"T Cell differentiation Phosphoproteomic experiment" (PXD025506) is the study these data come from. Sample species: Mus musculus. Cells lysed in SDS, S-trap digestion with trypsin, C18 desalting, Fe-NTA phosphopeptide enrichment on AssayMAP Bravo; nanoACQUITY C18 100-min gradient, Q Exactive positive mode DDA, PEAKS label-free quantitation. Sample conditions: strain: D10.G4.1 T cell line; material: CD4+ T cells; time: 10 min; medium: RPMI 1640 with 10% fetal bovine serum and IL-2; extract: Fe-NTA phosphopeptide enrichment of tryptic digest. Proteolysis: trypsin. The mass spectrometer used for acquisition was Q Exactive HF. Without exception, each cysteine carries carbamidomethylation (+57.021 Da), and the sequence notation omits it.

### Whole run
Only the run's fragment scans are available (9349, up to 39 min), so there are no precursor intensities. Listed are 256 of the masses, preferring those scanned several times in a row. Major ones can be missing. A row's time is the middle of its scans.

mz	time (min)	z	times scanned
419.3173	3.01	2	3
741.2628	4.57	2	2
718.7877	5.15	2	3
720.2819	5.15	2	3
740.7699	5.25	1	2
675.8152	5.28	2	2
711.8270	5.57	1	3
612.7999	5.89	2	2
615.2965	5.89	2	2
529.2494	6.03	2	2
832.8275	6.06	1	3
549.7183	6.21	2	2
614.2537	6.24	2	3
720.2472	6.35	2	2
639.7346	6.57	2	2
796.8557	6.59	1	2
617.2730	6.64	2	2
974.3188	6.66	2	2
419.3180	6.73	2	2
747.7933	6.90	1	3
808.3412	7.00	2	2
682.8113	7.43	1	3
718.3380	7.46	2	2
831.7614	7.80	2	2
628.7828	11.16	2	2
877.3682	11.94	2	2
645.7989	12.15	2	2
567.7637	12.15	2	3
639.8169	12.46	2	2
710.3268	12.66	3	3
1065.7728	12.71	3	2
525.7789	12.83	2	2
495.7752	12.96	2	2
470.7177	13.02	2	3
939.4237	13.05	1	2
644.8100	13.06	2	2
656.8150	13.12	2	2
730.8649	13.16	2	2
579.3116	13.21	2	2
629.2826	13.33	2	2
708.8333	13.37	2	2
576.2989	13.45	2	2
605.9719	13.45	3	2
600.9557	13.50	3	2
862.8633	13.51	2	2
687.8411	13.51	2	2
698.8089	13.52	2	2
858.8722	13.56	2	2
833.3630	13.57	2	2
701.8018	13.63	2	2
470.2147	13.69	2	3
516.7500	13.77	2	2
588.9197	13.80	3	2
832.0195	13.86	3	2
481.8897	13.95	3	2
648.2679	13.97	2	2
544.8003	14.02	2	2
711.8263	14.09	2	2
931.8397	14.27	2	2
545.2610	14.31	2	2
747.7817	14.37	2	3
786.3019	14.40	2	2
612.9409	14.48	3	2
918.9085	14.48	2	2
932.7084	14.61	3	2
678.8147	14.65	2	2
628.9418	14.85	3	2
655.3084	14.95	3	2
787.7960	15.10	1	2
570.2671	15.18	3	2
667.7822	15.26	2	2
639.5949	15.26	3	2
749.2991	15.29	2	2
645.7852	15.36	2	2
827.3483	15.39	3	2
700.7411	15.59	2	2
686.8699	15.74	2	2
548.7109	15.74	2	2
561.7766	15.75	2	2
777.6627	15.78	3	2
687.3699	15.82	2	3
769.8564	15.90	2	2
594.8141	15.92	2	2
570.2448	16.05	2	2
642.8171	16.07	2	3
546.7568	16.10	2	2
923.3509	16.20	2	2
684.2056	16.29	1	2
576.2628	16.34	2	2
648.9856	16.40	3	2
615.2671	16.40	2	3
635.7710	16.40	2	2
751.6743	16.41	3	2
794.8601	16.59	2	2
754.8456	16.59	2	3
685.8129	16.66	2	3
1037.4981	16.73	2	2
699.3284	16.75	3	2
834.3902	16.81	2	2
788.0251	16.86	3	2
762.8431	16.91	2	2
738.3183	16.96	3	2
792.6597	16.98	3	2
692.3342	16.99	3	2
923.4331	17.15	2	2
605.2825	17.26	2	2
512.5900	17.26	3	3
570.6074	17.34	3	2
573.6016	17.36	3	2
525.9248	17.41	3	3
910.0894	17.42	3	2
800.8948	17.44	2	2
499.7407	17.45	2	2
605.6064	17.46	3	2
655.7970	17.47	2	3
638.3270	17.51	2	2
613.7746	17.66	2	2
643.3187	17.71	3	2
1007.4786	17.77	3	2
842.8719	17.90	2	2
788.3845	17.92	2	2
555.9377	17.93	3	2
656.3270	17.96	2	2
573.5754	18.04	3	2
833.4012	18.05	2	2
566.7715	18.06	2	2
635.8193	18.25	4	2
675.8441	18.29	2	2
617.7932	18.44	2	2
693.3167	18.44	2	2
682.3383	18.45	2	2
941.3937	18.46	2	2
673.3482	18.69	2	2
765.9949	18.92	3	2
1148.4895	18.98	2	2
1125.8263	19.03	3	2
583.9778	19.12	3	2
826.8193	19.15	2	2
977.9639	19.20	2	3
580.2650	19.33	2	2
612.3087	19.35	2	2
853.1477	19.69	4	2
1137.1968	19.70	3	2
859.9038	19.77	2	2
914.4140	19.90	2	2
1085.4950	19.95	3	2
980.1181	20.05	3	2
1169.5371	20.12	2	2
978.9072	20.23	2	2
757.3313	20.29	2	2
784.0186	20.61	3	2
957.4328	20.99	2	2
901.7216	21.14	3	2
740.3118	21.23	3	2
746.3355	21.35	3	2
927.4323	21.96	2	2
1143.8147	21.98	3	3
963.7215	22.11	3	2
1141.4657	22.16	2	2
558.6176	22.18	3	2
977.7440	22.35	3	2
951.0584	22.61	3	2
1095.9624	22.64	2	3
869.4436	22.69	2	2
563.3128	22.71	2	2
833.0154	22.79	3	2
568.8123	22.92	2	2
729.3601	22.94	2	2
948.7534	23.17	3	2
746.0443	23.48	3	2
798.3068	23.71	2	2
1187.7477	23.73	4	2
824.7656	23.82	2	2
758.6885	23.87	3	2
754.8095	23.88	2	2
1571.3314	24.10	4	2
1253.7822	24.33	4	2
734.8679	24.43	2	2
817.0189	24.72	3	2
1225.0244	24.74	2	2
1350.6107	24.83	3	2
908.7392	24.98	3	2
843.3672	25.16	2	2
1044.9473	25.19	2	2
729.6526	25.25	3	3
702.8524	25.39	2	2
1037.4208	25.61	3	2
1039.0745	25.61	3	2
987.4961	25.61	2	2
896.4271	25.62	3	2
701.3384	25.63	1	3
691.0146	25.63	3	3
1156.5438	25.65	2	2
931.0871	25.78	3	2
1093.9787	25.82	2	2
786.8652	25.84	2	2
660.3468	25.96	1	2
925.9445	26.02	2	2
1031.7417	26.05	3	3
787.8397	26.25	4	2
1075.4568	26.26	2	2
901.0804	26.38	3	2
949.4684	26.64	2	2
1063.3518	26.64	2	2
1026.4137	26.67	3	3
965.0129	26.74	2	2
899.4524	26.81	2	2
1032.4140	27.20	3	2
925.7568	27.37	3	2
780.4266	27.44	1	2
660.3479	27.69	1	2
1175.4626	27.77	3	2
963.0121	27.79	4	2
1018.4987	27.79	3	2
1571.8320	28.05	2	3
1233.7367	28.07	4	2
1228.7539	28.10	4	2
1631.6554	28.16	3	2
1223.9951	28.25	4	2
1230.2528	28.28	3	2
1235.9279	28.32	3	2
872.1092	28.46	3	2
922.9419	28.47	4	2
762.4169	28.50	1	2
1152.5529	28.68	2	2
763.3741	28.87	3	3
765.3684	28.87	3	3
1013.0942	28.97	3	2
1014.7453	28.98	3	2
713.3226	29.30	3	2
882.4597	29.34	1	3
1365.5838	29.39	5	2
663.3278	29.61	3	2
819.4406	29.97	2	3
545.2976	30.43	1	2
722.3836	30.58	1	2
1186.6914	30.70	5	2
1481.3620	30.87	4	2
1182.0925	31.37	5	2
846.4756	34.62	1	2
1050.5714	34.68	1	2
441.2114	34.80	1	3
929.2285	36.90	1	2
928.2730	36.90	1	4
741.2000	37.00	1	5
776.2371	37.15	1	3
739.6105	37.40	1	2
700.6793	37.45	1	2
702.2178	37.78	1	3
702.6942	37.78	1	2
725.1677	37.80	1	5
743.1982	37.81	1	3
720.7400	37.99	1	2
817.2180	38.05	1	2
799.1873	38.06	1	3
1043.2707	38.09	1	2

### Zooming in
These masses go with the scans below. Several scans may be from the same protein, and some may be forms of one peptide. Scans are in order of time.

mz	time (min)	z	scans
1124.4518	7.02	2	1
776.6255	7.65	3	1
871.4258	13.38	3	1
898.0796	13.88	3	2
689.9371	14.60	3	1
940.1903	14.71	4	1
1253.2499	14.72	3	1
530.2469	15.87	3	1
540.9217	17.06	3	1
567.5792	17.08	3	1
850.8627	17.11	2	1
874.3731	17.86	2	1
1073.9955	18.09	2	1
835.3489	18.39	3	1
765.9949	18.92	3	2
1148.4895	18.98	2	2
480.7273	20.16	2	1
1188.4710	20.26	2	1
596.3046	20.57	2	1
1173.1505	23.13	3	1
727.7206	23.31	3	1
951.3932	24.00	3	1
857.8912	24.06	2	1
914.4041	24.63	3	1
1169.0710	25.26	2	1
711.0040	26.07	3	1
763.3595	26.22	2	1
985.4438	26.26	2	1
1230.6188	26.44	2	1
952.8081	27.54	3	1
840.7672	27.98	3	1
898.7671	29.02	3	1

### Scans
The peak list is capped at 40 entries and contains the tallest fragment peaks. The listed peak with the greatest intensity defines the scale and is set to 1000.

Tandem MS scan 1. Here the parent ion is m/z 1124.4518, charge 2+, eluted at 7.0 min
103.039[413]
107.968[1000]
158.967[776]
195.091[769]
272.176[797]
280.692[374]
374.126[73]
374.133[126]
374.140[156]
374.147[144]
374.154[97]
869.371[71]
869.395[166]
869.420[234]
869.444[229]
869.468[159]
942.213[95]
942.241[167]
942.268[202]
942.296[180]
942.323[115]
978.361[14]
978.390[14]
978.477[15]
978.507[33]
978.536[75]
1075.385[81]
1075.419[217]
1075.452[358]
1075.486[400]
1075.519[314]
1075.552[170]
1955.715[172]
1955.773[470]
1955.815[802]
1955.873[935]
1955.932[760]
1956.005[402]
Hits:
1. GHPSAGAEEEGGSDGS(+79.97)AAEAEPR (prob. 50%)
2. GHPSAGAEEEGGS(+79.97)DGSAAEAEPR (prob. 10%)
Same sequence; the site is what is uncertain.
From: Eukaryotic translation initiation factor 3 subunit B (Eif3b, Q8JZQ9), if the peptide is right
Peak assignments (first sequence):
195.091: b2
272.176: y2
869.420: y9-H3PO4
1075.452: precursor-H3PO4^2+
1955.815: y21-H3PO4

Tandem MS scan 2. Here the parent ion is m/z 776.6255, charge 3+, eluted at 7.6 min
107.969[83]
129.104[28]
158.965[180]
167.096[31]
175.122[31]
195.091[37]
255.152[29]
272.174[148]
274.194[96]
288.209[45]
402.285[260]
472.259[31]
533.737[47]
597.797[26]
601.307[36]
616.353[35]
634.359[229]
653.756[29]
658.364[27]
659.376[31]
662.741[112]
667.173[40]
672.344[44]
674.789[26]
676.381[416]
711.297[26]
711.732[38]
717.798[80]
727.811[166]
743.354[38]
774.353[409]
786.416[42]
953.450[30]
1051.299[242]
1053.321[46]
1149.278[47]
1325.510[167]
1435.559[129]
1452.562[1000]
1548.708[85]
Hits:
1. GHPS(+79.97)AGAEEEGGSDGS(+79.97)AAEAEPR (prob. 35%)
2. GHPSAGAEEEGGS(+79.97)DGS(+79.97)AAEAEPR (prob. 35%)
3. GHPS(+79.97)AGAEEEGGS(+79.97)DGSAAEAEPR (prob. 20%)
Same sequence; the site is what is uncertain.
From: Eukaryotic translation initiation factor 3 subunit B (Eif3b, Q8JZQ9)
Peak assignments (first sequence):
167.096: a2
175.122: y1
195.091: b2
255.152: y2-NH3
272.174: y2
472.259: y4
601.307: y5
672.344: y6

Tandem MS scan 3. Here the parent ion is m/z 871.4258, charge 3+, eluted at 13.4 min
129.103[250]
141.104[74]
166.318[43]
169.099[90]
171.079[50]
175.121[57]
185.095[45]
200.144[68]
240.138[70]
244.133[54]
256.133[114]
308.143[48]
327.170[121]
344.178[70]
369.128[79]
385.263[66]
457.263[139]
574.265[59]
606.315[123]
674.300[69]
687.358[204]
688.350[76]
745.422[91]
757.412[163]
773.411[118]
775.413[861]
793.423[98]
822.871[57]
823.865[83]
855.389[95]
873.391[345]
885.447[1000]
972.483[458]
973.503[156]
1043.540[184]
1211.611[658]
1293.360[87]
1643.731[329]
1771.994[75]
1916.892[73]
Hits:
1. AKPAAQSEEETATSPAASPTPQSAER (prob. 60%)
From: Eukaryotic translation initiation factor 3 subunit B (Eif3b, Q8JZQ9), if the peptide is right
Peak assignments:
175.121: y1
200.144: b2
240.138: PAA internal
256.133: SPA internal
327.170: TPQ internal
344.178: y6^2+
606.315: y12^2+
885.447: y8
972.483: y9
1211.611: y12

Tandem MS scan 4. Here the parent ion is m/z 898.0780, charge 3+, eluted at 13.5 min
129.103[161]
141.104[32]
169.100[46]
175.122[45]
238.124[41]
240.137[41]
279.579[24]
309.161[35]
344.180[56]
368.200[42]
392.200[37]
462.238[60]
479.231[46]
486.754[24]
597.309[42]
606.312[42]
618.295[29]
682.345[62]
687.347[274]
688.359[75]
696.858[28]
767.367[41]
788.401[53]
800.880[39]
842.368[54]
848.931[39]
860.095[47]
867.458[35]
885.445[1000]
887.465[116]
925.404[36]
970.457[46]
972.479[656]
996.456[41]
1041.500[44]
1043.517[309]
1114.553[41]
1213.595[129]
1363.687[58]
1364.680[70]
Hits:
1. AKPAAQSEEETATS(+79.97)PAASPTPQSAER (prob. 80%)
2. AKPAAQSEEETAT(+79.97)SPAASPTPQSAER (prob. 10%)
Same sequence; the site is what is uncertain.
From: Eukaryotic translation initiation factor 3 subunit B (Eif3b, Q8JZQ9)
Peak assignments (first sequence):
175.122: y1
240.137: PAA internal
344.180: y6^2+
392.200: b8^2+
462.238: y4
486.754: y9^2+
597.309: y12-H2O^2+
606.312: y12^2+
687.347: y6
788.401: y7
885.445: y8
972.479: y9
1041.500: b10
1043.517: y10
1114.553: y11
1213.595: b12

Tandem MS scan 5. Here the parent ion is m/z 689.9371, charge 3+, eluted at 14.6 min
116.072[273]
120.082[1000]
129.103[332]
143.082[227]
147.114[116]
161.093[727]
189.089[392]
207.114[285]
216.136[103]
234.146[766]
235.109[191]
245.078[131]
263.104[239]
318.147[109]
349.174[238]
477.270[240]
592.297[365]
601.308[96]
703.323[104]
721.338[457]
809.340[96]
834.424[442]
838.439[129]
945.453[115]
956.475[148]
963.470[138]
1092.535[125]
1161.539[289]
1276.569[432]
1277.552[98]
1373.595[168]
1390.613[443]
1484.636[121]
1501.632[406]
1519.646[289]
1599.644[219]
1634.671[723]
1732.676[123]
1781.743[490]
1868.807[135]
Hits:
1. TSFDENDS(+79.97)EELEDKDSK (prob. 95%)
From: Eukaryotic translation initiation factor 5B (Eif5b, Q05D44)
Peak assignments:
120.082: imm. F
129.103: y1-H2O
147.114: y1
161.093: a2
189.089: b2
207.114: SF-CO internal
216.136: y2-H2O
234.146: y2
235.109: SF internal
245.078: DE internal
263.104: FD internal
318.147: b3-H2O
349.174: y3
477.270: y4
592.297: y5
721.338: y6
834.424: y7
945.453: y8-H2O
963.470: y8
1161.539: y10-H3PO4
1276.569: y11-H3PO4
1390.613: y12-H3PO4
1519.646: y13-H3PO4
1634.671: y14-H3PO4
1781.743: y15-H3PO4

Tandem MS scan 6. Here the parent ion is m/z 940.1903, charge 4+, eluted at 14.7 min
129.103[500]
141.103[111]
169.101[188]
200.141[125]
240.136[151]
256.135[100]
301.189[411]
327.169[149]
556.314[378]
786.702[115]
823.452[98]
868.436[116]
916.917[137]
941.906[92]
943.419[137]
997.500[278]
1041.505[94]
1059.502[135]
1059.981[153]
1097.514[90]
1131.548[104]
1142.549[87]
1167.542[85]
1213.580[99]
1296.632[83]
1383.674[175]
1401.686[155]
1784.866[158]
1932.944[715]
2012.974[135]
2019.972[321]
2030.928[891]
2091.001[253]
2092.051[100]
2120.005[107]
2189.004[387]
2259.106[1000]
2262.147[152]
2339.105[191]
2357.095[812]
Hits:
1. AKPAAQSEEETATSPAASPTPQSAERS(+79.97)PSQEPSAPGK (prob. 65%)
2. AKPAAQSEEETATSPAASPTPQS(+79.97)AERSPSQEPSAPGK (prob. 20%)
Same sequence; the site is what is uncertain.
From: Eukaryotic translation initiation factor 3 subunit B (Eif3b, Q8JZQ9)
Peak assignments (first sequence):
129.103: y1-H2O
200.141: b2
240.136: PAA internal
301.189: y3
327.169: TPQ internal
556.314: y6
916.917: y17^2+
997.500: y10
1041.505: b10
1059.502: y20^2+
1142.549: b11
1213.580: b12
1296.632: b13-H2O
1932.944: y19-H3PO4
2019.972: y20-H3PO4
2030.928: y19
2091.001: y21-H3PO4
2189.004: y21
2259.106: y23-H3PO4
2339.105: y23-H2O
2357.095: y23

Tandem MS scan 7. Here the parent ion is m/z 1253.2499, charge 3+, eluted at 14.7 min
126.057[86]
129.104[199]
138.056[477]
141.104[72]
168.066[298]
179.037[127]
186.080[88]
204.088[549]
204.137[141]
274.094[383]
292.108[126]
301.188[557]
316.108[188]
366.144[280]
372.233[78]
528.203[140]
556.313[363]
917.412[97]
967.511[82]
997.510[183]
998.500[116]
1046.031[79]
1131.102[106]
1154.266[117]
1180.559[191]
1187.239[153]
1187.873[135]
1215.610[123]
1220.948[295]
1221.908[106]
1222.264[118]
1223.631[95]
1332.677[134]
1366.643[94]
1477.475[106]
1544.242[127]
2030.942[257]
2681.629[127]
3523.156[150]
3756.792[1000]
Hits:
1. AKPAAQSEEETATSPAASPTPQSAERS(+79.97)PSQEPSAPGK (prob. 30%)
2. AKPAAQSEEETATSPAASPT(+79.97)PQSAERSPSQEPSAPGK (prob. 10%)
3. AKPAAQSEEETATSPAASPTPQS(+79.97)AERSPSQEPSAPGK (prob. 5%)
4. AKPAAQSEEETATSPAAS(+79.97)PTPQSAERSPSQEPSAPGK (prob. 5%)
Same sequence; the site is what is uncertain.
From: Eukaryotic translation initiation factor 3 subunit B (Eif3b, Q8JZQ9), if the peptide is right
Peak assignments (first sequence):
129.104: y1-H2O
204.137: y2
301.188: y3
372.233: y4
556.313: y6
997.510: y10
1046.031: y21-H3PO4^2+
2030.942: y19

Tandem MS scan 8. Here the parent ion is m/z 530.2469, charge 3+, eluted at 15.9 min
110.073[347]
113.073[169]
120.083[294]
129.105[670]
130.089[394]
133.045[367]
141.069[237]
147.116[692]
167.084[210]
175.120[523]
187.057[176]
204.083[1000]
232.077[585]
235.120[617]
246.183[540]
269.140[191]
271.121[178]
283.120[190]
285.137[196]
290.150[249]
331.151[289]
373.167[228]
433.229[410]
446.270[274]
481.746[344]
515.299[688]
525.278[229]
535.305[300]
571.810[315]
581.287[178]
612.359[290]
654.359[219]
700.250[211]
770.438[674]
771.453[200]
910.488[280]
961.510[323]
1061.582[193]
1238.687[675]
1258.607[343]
Hits:
1. CAVPHSS(+79.97)PNLAEVK (prob. 75%)
2. CAVPHS(+79.97)SPNLAEVK (prob. 15%)
Same sequence; the site is what is uncertain.
From: Protein deacetylase HDAC6 (Hdac6, Q9Z2V5)
Peak assignments (first sequence):
110.073: imm. H
129.105: y1-H2O
130.089: y1-NH3
133.045: a1
147.116: y1
204.083: a2
232.077: b2
246.183: y2
331.151: b3
446.270: y4
700.250: PHSS(+79.97)PN internal
770.438: y7
1258.607: y11

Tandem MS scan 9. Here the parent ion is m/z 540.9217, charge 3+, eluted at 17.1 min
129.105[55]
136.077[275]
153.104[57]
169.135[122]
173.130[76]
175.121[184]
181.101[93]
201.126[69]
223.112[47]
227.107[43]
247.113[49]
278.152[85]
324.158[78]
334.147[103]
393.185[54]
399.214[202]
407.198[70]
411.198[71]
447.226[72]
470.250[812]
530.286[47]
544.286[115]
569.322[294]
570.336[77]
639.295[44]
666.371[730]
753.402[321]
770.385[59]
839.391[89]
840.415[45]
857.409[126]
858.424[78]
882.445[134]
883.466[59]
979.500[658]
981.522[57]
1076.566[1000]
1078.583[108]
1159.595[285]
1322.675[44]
Hits:
1. ISYT(+79.97)PPESPVASHR (prob. 90%)
2. IS(+79.97)YTPPESPVASHR (prob. 5%)
Same sequence; the site is what is uncertain.
From: Transcription factor ETV6 (Etv6, P97360)
Peak assignments (first sequence):
136.077: imm. Y
173.130: a2
175.121: y1
201.126: b2
324.158: PPE internal
399.214: y3
447.226: b4-H3PO4
470.250: y4
544.286: b5-H3PO4
569.322: y5
666.371: y6
753.402: y7
770.385: b7-H3PO4
857.409: b8-H3PO4
882.445: y8
979.500: y9
1076.566: y10
1159.595: y11-H3PO4
1322.675: y12-H3PO4

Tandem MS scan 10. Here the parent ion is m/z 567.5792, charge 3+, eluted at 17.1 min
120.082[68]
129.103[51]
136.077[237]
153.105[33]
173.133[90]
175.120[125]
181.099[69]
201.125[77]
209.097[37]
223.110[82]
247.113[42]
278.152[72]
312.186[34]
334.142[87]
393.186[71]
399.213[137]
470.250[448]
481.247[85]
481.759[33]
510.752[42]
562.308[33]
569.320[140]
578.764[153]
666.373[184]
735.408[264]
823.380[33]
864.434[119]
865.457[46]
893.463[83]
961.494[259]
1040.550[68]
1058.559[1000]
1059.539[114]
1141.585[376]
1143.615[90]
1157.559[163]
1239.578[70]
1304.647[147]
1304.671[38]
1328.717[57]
Against scan 9, the neutral mass is about 79.97 Da heavier. Shared peaks include scan 9's b2, y1, y3, y4, y5 and y6.
Hits:
1. ISYT(+79.97)PPES(+79.97)PVASHR (prob. 70%)
2. ISY(+79.97)TPPES(+79.97)PVASHR (prob. 20%)
3. IS(+79.97)YTPPES(+79.97)PVASHR (prob. 10%)
Same sequence; the site is what is uncertain.
From: Transcription factor ETV6 (Etv6, P97360)
Peak assignments (first sequence):
136.077: imm. Y
175.120: y1
201.125: b2
399.213: y3
470.250: y4
481.247: y9-H3PO4^2+
569.320: y5
578.764: y10^2+
666.373: y6
864.434: y8-H3PO4
961.494: y9-H3PO4

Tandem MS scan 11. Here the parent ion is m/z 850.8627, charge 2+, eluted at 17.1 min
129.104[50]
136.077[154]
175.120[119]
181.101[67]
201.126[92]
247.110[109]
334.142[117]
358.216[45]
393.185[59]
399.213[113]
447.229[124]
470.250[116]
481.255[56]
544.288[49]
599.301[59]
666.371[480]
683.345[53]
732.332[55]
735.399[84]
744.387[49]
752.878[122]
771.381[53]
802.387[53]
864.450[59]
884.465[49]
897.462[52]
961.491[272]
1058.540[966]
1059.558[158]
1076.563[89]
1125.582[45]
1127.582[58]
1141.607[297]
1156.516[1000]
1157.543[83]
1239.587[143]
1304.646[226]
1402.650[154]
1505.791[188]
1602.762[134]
Relative to scan 9, this peptide measures about 79.97 Da heavier. The peaks in common include that scan's b2, y1, y3, y4 and y6. Moved by the same mass: that scan's y10 to 1156.516.
Hits:
1. ISYT(+79.97)PPES(+79.97)PVASHR (prob. 90%)
2. IS(+79.97)YTPPES(+79.97)PVASHR (prob. 5%)
Same sequence; the site is what is uncertain.
From: Transcription factor ETV6 (Etv6, P97360)
Peak assignments (first sequence):
136.077: imm. Y
175.120: y1
201.126: b2
399.213: y3
447.229: b4-H3PO4
470.250: y4
481.255: y9-H3PO4^2+
666.371: y6
735.399: y7-H3PO4
961.491: y9-H3PO4
1058.540: y10-H3PO4
1156.516: y10

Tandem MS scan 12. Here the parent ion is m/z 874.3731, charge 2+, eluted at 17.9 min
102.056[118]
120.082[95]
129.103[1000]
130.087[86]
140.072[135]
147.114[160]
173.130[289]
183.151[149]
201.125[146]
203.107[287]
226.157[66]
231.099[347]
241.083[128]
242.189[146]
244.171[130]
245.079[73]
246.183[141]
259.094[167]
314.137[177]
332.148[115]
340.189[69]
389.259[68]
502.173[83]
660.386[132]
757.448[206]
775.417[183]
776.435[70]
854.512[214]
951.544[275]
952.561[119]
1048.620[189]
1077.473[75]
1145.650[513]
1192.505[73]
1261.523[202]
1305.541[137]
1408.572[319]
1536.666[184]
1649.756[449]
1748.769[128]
Hits:
1. LKFS(+79.97)DDEDEEDVVK (prob. 99%)
From: Protein PRRC2B (Prrc2b, Q7TPM1)
Peak assignments:
102.056: imm. E
120.082: imm. F
129.103: y1-H2O
130.087: y1-NH3
147.114: y1
242.189: b2
246.183: y2
389.259: b3
1077.473: y9
1192.505: y10
1261.523: y11-H3PO4
1305.541: b11-H3PO4
1408.572: y12-H3PO4
1536.666: y13-H3PO4

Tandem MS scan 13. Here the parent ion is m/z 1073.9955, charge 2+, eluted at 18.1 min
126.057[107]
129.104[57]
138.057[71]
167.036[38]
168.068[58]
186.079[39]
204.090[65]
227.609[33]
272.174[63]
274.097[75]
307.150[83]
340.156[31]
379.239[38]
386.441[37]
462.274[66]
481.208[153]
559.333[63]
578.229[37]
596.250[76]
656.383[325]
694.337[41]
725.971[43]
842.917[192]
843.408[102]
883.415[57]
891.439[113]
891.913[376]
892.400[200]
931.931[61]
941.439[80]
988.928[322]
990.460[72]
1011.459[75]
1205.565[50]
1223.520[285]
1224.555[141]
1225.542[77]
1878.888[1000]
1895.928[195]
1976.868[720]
Hits:
1. VAPPPPALT(+79.97)PDSQTVDSSCK (prob. 90%)
From: Splicing factor, arginine/serine-rich 19 (Scaf1, Q5U4C3)
Peak assignments:
129.104: y1-H2O
462.274: b5
481.208: y4
559.333: b6
578.229: y5-H2O
891.439: y17-H3PO4^2+
988.928: y18^2+
1011.459: y9
1205.565: b12-H2O
1223.520: y11
1878.888: y18-H3PO4
1976.868: y18

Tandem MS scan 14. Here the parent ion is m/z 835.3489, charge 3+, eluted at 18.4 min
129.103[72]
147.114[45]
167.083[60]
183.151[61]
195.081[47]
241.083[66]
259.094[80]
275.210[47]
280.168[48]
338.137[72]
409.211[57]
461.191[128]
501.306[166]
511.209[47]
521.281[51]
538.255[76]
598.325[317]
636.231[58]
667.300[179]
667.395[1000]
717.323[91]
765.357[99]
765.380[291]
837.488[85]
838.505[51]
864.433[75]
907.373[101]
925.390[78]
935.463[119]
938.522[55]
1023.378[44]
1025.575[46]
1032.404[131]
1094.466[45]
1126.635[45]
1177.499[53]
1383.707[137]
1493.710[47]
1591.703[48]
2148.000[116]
Hits:
1. EEPLS(+79.97)EEEPCTSTAVPS(+79.97)PEKK (prob. 99%)
From: Nucleolar protein 58 (Nop58, Q6DFW4)
Peak assignments:
129.103: y1-H2O
147.114: y1
241.083: b2-H2O
259.094: b2
275.210: y2
338.137: b3-H2O
501.306: y4
538.255: b5-H3PO4
636.231: b5
667.300: b6-H3PO4
765.357: y6
837.488: y8-H3PO4
864.433: y7
925.390: b8-H3PO4
935.463: y8
1025.575: y10-H3PO4
1383.707: y13-H3PO4

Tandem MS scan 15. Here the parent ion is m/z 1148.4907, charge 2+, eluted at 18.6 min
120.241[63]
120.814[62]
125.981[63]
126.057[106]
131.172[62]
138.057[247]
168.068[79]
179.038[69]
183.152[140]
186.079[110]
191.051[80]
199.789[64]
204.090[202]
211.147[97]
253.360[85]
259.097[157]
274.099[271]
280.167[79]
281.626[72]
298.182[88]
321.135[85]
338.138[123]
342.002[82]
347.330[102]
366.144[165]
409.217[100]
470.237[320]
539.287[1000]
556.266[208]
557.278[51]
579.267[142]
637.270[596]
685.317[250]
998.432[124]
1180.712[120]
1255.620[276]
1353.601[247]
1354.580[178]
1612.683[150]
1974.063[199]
Hits:
1. EEPLSEEEPCTSTAVPS(+79.97)PEK (prob. 90%)
From: Nucleolar protein 58 (Nop58, Q6DFW4)
Peak assignments:
183.152: PL-CO internal
211.147: PL internal
259.097: b2
298.182: PLS internal
338.138: b3-H2O
539.287: y5-H3PO4
556.266: b5
637.270: y5
685.317: b6
1255.620: y12-H3PO4
1353.601: y12

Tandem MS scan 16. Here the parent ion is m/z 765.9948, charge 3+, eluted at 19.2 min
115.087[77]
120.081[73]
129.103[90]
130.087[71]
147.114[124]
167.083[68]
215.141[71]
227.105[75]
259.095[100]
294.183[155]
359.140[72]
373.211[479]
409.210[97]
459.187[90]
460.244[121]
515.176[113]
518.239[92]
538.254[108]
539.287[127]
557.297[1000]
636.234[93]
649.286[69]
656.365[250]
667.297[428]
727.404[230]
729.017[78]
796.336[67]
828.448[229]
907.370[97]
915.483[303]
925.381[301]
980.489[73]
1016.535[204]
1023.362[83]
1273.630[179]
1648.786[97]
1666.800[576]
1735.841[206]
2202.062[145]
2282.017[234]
Relative to scan 14, this peptide measures about 208.06 Da lighter. The peaks in common include that scan's b2, b5 and y1. Shifted by that mass: that scan's y6 to 557.297 (y5 here), y7 to 656.365 (y6 here), y8 to 727.404 (y7 here).
Hits:
1. EEPLS(+79.97)EEEPCTSTAVPSPEK (prob. 99%)
From: Nucleolar protein 58 (Nop58, Q6DFW4)
Peak assignments:
129.103: y1-H2O
130.087: y1-NH3
147.114: y1
227.105: EP internal
259.095: b2
359.140: PCT internal
373.211: y3
460.244: y4
538.254: b5-H3PO4
539.287: y5-H2O
557.297: y5
636.234: b5
656.365: y6
667.297: b6-H3PO4
727.404: y7
796.336: b7-H3PO4
828.448: y8
915.483: y9
925.381: b8-H3PO4
1016.535: y10
1023.362: b8

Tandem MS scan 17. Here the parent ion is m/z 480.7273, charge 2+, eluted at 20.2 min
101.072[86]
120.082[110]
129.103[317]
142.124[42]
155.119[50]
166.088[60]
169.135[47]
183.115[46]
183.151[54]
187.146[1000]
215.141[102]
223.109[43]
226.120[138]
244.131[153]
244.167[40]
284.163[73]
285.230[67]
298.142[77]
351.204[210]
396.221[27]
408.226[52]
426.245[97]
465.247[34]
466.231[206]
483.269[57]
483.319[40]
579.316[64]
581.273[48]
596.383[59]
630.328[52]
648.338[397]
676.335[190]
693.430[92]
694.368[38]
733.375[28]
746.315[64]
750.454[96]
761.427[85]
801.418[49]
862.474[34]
Hits:
1. TLS(+79.97)IDKGF (prob. 99%)
From: ATP-dependent 6-phosphofructokinase, liver type (Pfkl, P12382)
Peak assignments:
120.082: imm. F
166.088: y1
187.146: a2
215.141: b2
223.109: y2
244.131: DK internal
284.163: b3-H3PO4
351.204: y3
466.231: y4
579.316: y5
648.338: y6-H3PO4
746.315: y6
761.427: y7-H3PO4

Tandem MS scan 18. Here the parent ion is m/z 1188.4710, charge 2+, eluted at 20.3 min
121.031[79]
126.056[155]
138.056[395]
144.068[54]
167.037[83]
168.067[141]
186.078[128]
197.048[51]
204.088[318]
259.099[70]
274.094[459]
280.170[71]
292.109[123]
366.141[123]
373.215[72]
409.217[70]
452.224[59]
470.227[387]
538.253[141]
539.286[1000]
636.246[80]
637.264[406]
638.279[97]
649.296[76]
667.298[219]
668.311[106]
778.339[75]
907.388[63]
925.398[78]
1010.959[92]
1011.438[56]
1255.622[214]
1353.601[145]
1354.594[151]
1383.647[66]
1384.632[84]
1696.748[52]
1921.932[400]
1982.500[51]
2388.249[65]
Hits:
1. EEPLS(+79.97)EEEPCTSTAVPS(+79.97)PEK (prob. 70%)
2. EEPLSEEEPCTS(+79.97)TAVPS(+79.97)PEK (prob. 10%)
Same sequence; the site is what is uncertain.
From: Nucleolar protein 58 (Nop58, Q6DFW4), if the peptide is right
Peak assignments (first sequence):
373.215: y3
538.253: b5-H3PO4
539.286: y5-H3PO4
637.264: y5
667.298: b6-H3PO4
1255.622: y12-H3PO4
1353.601: y12
1354.594: y12 M+1
1384.632: y13-H3PO4

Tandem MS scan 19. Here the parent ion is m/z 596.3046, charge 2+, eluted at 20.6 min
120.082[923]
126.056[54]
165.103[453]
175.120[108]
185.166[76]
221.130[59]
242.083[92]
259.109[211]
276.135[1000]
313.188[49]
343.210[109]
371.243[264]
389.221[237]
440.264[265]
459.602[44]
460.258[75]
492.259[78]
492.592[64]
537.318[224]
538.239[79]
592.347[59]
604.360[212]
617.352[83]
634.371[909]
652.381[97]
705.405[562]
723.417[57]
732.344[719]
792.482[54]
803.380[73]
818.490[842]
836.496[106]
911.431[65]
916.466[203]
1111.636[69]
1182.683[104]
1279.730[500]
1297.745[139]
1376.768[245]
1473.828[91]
Hits:
1. FQLAPPS(+79.97)PVR (prob. 99%)
From: Protein phosphatase 1 regulatory subunit 35 (Ppp1r35, Q9D8C8)
Peak assignments:
120.082: imm. F
175.120: y1
259.109: b2-NH3
276.135: b2
313.188: QLA internal
371.243: y3
389.221: b3
440.264: y4-H3PO4
460.258: b4
537.318: y5-H3PO4
538.239: y4
634.371: y6-H3PO4
705.405: y7-H3PO4
732.344: y6
803.380: y7
818.490: y8-H3PO4
916.466: y8

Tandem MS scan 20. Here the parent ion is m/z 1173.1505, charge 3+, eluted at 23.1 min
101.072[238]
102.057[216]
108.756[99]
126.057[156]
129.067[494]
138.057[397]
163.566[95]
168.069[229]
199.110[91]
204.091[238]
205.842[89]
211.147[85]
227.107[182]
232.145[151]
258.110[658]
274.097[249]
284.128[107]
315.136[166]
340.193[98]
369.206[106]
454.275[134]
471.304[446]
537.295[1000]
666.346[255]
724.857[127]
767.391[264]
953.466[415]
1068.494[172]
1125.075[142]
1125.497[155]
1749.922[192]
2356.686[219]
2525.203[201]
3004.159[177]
Hits:
1. GAELGPEPLELS(+79.97)DSGDDAGWEDEDADTEPAHGR (prob. 35%)
2. GAELGPEPLELSDS(+79.97)GDDAGWEDEDADTEPAHGR (prob. 25%)
Same sequence; the site is what is uncertain.
From: Protein arginine N-methyltransferase 3 (Prmt3, Q922H1), if the peptide is right
Peak assignments (first sequence):
101.072: a2
102.057: imm. E
129.067: b2
232.145: y2
258.110: b3
284.128: GPE internal
340.193: EPL internal
369.206: y3
537.295: y5
666.346: y6
767.391: y7
953.466: y9
1068.494: y10

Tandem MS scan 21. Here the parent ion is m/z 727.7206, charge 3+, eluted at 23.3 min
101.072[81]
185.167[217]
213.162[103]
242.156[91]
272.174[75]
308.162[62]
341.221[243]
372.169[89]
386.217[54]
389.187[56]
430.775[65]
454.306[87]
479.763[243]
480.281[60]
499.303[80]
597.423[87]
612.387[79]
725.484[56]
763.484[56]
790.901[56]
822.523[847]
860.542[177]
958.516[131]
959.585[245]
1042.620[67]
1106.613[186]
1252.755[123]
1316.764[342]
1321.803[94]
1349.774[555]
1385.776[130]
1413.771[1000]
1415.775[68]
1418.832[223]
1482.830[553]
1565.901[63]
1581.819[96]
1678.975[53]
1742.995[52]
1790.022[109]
Hits:
1. VIQLM(+15.99)PS(+79.97)PIM(+15.99)HPLILNPR (prob. 99%)
From: Transcription factor ETV6 (Etv6, P97360)
Peak assignments:
101.072: imm. Q
185.167: a2
213.162: b2
272.174: y2
341.221: b3
386.217: y3
389.187: QLM(+15.99) internal
454.306: b4
499.303: y4
612.387: y5
822.523: y7
959.585: y8
1042.620: y9-CH4SO
1106.613: y9
1252.755: y11-CH4SO
1316.764: y11
1385.776: y12-H3PO4
1482.830: y13-H3PO4

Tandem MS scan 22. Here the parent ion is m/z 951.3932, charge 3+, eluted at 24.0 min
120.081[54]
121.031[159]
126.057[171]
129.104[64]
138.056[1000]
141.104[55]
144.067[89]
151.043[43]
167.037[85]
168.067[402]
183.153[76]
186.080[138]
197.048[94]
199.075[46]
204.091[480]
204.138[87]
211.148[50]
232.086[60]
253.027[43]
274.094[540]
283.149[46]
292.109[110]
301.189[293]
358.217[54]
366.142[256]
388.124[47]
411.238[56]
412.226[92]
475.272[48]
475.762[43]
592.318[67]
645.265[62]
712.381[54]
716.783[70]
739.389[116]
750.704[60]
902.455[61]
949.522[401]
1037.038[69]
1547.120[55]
Hits:
1. S(+79.97)VVDM(+15.99)DLEDTDDGDDNAPLFYQPGK (prob. 85%)
From: E3 ubiquitin-protein ligase UBR5 (Ubr5, Q80TP3)
Peak assignments:
120.081: imm. F
129.104: y1-H2O
204.138: y2
301.189: y3
358.217: PLF internal
366.142: b3
411.238: y4-H2O
412.226: y4-NH3
475.272: y8^2+
592.318: y5
645.265: b6-H3PO4
739.389: y6
949.522: y8

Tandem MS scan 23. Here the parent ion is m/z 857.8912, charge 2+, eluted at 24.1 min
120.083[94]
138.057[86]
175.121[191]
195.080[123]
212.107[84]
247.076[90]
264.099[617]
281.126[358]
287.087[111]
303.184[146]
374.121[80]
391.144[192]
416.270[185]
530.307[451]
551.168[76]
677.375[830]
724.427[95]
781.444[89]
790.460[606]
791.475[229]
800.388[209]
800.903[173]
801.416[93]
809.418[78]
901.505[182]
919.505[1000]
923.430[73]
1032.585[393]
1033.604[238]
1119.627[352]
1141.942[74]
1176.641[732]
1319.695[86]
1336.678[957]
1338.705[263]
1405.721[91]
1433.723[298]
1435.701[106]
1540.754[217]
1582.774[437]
Hits:
1. NPS(+79.97)CGSLELFNLQR (prob. 99%)
From: Rho GTPase-activating protein 15 (Arhgap15, Q811M1)
Peak assignments:
120.083: imm. F
175.121: y1
195.080: b2-NH3
212.107: b2
281.126: b3-H3PO4
303.184: y2
416.270: y3
530.307: y4
677.375: y5
790.460: y6
901.505: y7-H2O
919.505: y7
1032.585: y8
1119.627: y9
1176.641: y10
1336.678: y11

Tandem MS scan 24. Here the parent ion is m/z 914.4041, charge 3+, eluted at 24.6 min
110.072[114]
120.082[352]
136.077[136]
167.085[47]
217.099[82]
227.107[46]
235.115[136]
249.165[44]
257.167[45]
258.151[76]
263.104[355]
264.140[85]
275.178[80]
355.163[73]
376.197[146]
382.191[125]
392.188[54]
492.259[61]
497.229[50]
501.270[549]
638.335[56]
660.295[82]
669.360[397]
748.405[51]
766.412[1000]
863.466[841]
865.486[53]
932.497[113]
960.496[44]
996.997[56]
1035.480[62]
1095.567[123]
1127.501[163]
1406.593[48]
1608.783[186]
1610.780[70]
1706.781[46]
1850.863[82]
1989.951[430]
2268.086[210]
Hits:
1. FDIYDPFHPTDEAYS(+79.97)PPPAPEQK (prob. 90%)
From: Splicing factor, arginine/serine-rich 19 (Scaf1, Q5U4C3)
Peak assignments:
110.072: imm. H
120.082: imm. F
136.077: imm. Y
263.104: b2
355.163: PEQ internal
382.191: PFH internal
501.270: y4
669.360: y6
748.405: y7-H2O
766.412: y7
863.466: y8
1989.951: y18-H3PO4

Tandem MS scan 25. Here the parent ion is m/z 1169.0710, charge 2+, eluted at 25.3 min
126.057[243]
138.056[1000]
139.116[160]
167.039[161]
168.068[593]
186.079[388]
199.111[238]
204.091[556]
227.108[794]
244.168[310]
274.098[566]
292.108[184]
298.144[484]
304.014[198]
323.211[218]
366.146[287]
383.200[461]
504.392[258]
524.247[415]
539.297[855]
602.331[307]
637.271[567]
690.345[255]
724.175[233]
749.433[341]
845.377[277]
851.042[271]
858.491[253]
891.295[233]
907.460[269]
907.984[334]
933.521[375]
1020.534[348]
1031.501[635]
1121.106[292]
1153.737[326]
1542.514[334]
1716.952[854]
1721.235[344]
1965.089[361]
Hits:
1. APEPEPGLDLSLSPSPLPES(+79.97)PK (prob. 90%)
From: Protein phosphatase 1 regulatory subunit 35 (Ppp1r35, Q9D8C8)
Peak assignments:
244.168: y2
298.144: b3
383.200: PGLD internal
524.247: b5
539.297: y5-H3PO4
637.271: y5
749.433: y7-H3PO4
858.491: y17-H3PO4^2+
907.460: y17^2+
933.521: y9-H3PO4
1020.534: y10-H3PO4
1031.501: y9

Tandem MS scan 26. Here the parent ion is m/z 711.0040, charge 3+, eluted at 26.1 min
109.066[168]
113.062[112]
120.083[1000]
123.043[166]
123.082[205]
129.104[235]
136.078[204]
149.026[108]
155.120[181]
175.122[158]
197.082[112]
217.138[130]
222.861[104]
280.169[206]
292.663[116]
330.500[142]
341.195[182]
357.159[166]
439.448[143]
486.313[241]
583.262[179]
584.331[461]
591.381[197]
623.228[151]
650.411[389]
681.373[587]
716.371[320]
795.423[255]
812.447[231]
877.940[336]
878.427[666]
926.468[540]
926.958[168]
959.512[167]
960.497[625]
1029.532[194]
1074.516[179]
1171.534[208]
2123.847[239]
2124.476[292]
Hits:
1. IKS(+79.97)CEVLFNPFDDITPR (prob. 85%)
From: Spliceosome-associated protein CWC27 homolog (Cwc27, Q3TKY6)
Peak assignments:
120.083: imm. F
175.122: y1
292.663: y5-NH3^2+
486.313: y4
716.371: y6
812.447: b7-H3PO4
959.512: b8-H3PO4
960.497: y8
1171.534: b9

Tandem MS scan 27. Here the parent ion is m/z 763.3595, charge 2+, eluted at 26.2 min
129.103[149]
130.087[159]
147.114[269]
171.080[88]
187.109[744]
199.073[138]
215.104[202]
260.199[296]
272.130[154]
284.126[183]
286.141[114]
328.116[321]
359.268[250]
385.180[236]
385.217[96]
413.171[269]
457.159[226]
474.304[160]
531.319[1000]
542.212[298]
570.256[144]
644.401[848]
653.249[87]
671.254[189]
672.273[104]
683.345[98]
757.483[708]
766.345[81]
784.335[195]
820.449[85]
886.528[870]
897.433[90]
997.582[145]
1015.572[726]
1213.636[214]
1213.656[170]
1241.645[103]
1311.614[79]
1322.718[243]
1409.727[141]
Hits:
1. DVS(+79.97)EEELLGDVLK (prob. 99%)
From: Eukaryotic translation initiation factor 3 subunit B (Eif3b, Q8JZQ9)
Peak assignments:
129.103: y1-H2O
130.087: y1-NH3
147.114: y1
187.109: a2
215.104: b2
260.199: y2
284.126: b3-H3PO4
286.141: LGD internal
359.268: y3
413.171: b4-H3PO4
531.319: y5
542.212: b5-H3PO4
644.401: y6
671.254: b6-H3PO4
757.483: y7
784.335: b7-H3PO4
886.528: y8
897.433: b8-H3PO4
1015.572: y9
1213.636: y11-H3PO4
1311.614: y11

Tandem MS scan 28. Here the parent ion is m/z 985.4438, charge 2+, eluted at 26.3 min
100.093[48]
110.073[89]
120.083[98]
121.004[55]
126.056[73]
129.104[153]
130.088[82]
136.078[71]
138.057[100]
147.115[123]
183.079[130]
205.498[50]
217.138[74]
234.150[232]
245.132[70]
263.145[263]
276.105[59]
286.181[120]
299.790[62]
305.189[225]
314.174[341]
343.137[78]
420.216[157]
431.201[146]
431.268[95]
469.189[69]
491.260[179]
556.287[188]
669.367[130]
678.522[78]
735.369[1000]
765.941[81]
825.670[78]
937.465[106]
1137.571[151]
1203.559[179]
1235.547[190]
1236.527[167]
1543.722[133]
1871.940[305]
Hits:
1. (+42.01)-SAIQNLHS(+79.97)FDPFADASK (prob. 90%)
From: Eukaryotic translation initiation factor 1 (Eif1, P48024)
Peak assignments:
110.073: imm. H
120.083: imm. F
129.104: y1-H2O
130.088: y1-NH3
147.115: y1
183.079: b2-H2O
217.138: PF-CO internal
234.150: y2
245.132: PF internal
286.181: a3
305.189: y3
314.174: b3
420.216: y4
431.201: DPFA internal
491.260: y5
556.287: b5
669.367: b6
735.369: y7
1137.571: b10-H3PO4
1203.559: y11-H3PO4
1235.547: b10

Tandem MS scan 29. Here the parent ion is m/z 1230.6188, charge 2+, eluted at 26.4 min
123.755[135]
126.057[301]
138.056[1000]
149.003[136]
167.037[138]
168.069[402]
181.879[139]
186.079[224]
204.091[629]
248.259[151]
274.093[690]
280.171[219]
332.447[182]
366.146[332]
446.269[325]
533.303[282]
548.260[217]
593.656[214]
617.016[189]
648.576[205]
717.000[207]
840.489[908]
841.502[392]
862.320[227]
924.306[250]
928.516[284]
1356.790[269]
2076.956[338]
Hits:
1. TPSPLALEDTVELSS(+79.97)PPLSPTTK (prob. 45%)
2. TPSPLALEDTVELS(+79.97)SPPLSPTTK (prob. 10%)
Same sequence; the site is what is uncertain.
From: Lymphocyte-specific protein 1 (Lsp1, P19973), if the peptide is right
Peak assignments (first sequence):
446.269: y4
533.303: y5
840.489: y8

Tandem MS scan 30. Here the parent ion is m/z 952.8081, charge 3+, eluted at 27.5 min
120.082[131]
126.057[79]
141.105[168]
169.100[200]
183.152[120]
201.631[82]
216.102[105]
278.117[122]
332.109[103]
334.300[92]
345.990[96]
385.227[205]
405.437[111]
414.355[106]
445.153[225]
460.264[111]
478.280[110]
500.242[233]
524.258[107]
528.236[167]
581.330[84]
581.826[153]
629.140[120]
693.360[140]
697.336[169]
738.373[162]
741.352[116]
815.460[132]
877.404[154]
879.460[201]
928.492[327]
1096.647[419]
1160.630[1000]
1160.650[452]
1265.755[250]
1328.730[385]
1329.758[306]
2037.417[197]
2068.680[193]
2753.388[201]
Hits:
1. SQPS(+79.97)PTLPLPVGGGCPAPALTEEM(+15.99)LLK (prob. 45%)
2. S(+79.97)QPSPTLPLPVGGGCPAPALTEEM(+15.99)LLK (prob. 10%)
3. SQPSPT(+79.97)LPLPVGGGCPAPALTEEM(+15.99)LLK (prob. 5%)
Same sequence; the site is what is uncertain.
From: INO80 complex subunit B (Ino80b, Q99PT3), if the peptide is right
Peak assignments (first sequence):
216.102: b2
693.360: b7-H3PO4
879.460: y7
1160.630: y10
1328.730: y12

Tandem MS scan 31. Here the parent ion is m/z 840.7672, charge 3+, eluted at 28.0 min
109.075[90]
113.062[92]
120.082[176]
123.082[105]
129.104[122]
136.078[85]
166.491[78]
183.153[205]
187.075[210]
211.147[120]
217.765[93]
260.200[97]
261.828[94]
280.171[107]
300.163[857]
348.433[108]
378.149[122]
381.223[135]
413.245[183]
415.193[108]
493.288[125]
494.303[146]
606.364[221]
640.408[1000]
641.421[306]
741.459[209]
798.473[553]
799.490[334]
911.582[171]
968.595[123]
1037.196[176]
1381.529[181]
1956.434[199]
Hits:
1. GELIPIS(+79.97)PSTEFGGSGIGTPPSVLK (prob. 60%)
2. GELIPISPS(+79.97)TEFGGSGIGTPPSVLK (prob. 15%)
3. GELIPISPSTEFGGS(+79.97)GIGTPPSVLK (prob. 10%)
4. GELIPISPST(+79.97)EFGGSGIGTPPSVLK (prob. 5%)
Same sequence; the site is what is uncertain.
From: Myb-related protein B (Mybl2, P48972)
Peak assignments (first sequence):
120.082: imm. F
129.104: y1-H2O
187.075: b2
260.200: y2
300.163: b3
378.149: PIS(+79.97) internal
413.245: b4
494.303: PPSVL internal
640.408: y6
741.459: y7
798.473: y8
911.582: y9
968.595: y10

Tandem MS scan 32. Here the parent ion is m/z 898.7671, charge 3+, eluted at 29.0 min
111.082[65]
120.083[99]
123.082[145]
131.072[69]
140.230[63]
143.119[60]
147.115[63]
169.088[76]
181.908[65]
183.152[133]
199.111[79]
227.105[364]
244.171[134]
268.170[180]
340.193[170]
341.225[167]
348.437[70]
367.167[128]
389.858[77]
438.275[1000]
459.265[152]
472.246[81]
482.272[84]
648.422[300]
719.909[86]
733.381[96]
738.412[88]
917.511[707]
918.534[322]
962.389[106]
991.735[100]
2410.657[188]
Hits:
1. GIPLPT(+79.97)GDTS(+79.97)PEPELLPGDPLPPPK (prob. 45%)
2. GIPLPTGDT(+79.97)S(+79.97)PEPELLPGDPLPPPK (prob. 40%)
3. GIPLPT(+79.97)GDT(+79.97)SPEPELLPGDPLPPPK (prob. 5%)
Same sequence; the site is what is uncertain.
From: Eukaryotic translation initiation factor 3 subunit G (Eif3g, Q9Z1D1)
Peak assignments (first sequence):
143.119: a2
147.115: y1
199.111: PE-CO internal
227.105: PE internal
244.171: y2
268.170: b3
340.193: PEL internal
341.225: y3
367.167: PGDP internal
438.275: y4
459.265: y9^2+
648.422: y6
917.511: y9

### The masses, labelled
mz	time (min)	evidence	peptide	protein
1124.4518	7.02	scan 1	GHPSAGAEEEGGSDGS(+79.97)AAEAEPR (only a guess)	Eif3b, if the peptide is right
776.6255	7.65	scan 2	GHPS(+79.97)AGAEEEGGSDGS(+79.97)AAEAEPR (site uncertain)	Eif3b
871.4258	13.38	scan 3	AKPAAQSEEETATSPAASPTPQSAER (uncertain)	Eif3b, if the peptide is right
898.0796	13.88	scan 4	AKPAAQSEEETATS(+79.97)PAASPTPQSAER (site uncertain)	Eif3b
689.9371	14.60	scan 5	TSFDENDS(+79.97)EELEDKDSK	Eif5b
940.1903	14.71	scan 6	AKPAAQSEEETATSPAASPTPQSAERS(+79.97)PSQEPSAPGK (site uncertain)	Eif3b
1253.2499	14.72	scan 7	AKPAAQSEEETATSPAASPTPQSAERS(+79.97)PSQEPSAPGK (only a guess)	Eif3b, if the peptide is right
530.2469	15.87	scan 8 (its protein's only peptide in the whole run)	CAVPHSS(+79.97)PNLAEVK (site uncertain)	Hdac6 (rests on one peptide)
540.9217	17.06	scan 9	ISYT(+79.97)PPESPVASHR (site uncertain)	Etv6
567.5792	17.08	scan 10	ISYT(+79.97)PPES(+79.97)PVASHR (site uncertain)	Etv6
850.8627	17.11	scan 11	ISYT(+79.97)PPES(+79.97)PVASHR (site uncertain)	Etv6
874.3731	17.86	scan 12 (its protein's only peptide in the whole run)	LKFS(+79.97)DDEDEEDVVK	Prrc2b (rests on one peptide)
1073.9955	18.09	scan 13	VAPPPPALT(+79.97)PDSQTVDSSCK	Scaf1
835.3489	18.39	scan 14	EEPLS(+79.97)EEEPCTSTAVPS(+79.97)PEKK	Nop58
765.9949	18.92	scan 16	EEPLS(+79.97)EEEPCTSTAVPSPEK	Nop58
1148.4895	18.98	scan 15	EEPLSEEEPCTSTAVPS(+79.97)PEK	Nop58
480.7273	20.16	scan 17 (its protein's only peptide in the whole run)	TLS(+79.97)IDKGF	Pfkl (rests on one peptide)
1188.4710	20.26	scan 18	EEPLS(+79.97)EEEPCTSTAVPS(+79.97)PEK (uncertain)	Nop58, if the peptide is right
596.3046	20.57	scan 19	FQLAPPS(+79.97)PVR	Ppp1r35
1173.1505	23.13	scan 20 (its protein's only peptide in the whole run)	GAELGPEPLELS(+79.97)DSGDDAGWEDEDADTEPAHGR (only a guess)	Prmt3, if the peptide is right (rests on one peptide)
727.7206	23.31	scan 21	VIQLM(+15.99)PS(+79.97)PIM(+15.99)HPLILNPR	Etv6
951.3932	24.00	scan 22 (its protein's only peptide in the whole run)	S(+79.97)VVDM(+15.99)DLEDTDDGDDNAPLFYQPGK	Ubr5 (rests on one peptide)
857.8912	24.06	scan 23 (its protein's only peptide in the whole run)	NPS(+79.97)CGSLELFNLQR	Arhgap15 (rests on one peptide)
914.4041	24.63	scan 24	FDIYDPFHPTDEAYS(+79.97)PPPAPEQK	Scaf1
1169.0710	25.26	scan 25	APEPEPGLDLSLSPSPLPES(+79.97)PK	Ppp1r35
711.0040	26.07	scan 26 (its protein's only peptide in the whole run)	IKS(+79.97)CEVLFNPFDDITPR	Cwc27 (rests on one peptide)
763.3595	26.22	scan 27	DVS(+79.97)EEELLGDVLK	Eif3b
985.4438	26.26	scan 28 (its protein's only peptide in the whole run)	(+42.01)-SAIQNLHS(+79.97)FDPFADASK	Eif1 (rests on one peptide)
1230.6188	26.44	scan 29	TPSPLALEDTVELSS(+79.97)PPLSPTTK (only a guess)	Lsp1, if the peptide is right
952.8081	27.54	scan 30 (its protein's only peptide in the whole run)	SQPS(+79.97)PTLPLPVGGGCPAPALTEEM(+15.99)LLK (only a guess)	Ino80b, if the peptide is right (rests on one peptide)
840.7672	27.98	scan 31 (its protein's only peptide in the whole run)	GELIPIS(+79.97)PSTEFGGSGIGTPPSVLK (site uncertain)	Mybl2 (rests on one peptide)
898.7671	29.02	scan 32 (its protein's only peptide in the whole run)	GIPLPT(+79.97)GDTS(+79.97)PEPELLPGDPLPPPK (site uncertain)	Eif3g (rests on one peptide)

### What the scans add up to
- Scans 2, 4, 6 and 27: 4 peptides of Eukaryotic translation initiation factor 3 subunit B (Eif3b, Q8JZQ9). These scans cover residues 62-98, 108-130 and 151-163 of its 803 residues. Scans 1, 3 and 7 may belong here too.
- Scans 9, 10, 11 and 21: 2 peptides of Transcription factor ETV6 (Etv6, P97360). These scans cover residues 15-28 and 259-276 of its 485 residues.
- Scans 13 and 24: 2 peptides of Splicing factor, arginine/serine-rich 19 (Scaf1, Q5U4C3). These scans cover residues 226-248 and 928-947 of its 1256 residues.
- Scans 14, 15 and 16: 2 peptides of Nucleolar protein 58 (Nop58, Q6DFW4). These scans cover residues 505-525 of its 536 residues. Scan 18 may belong here too.
- Scans 19 and 25: 2 peptides of Protein phosphatase 1 regulatory subunit 35 (Ppp1r35, Q9D8C8). These scans cover residues 34-55 and 79-88 of its 260 residues.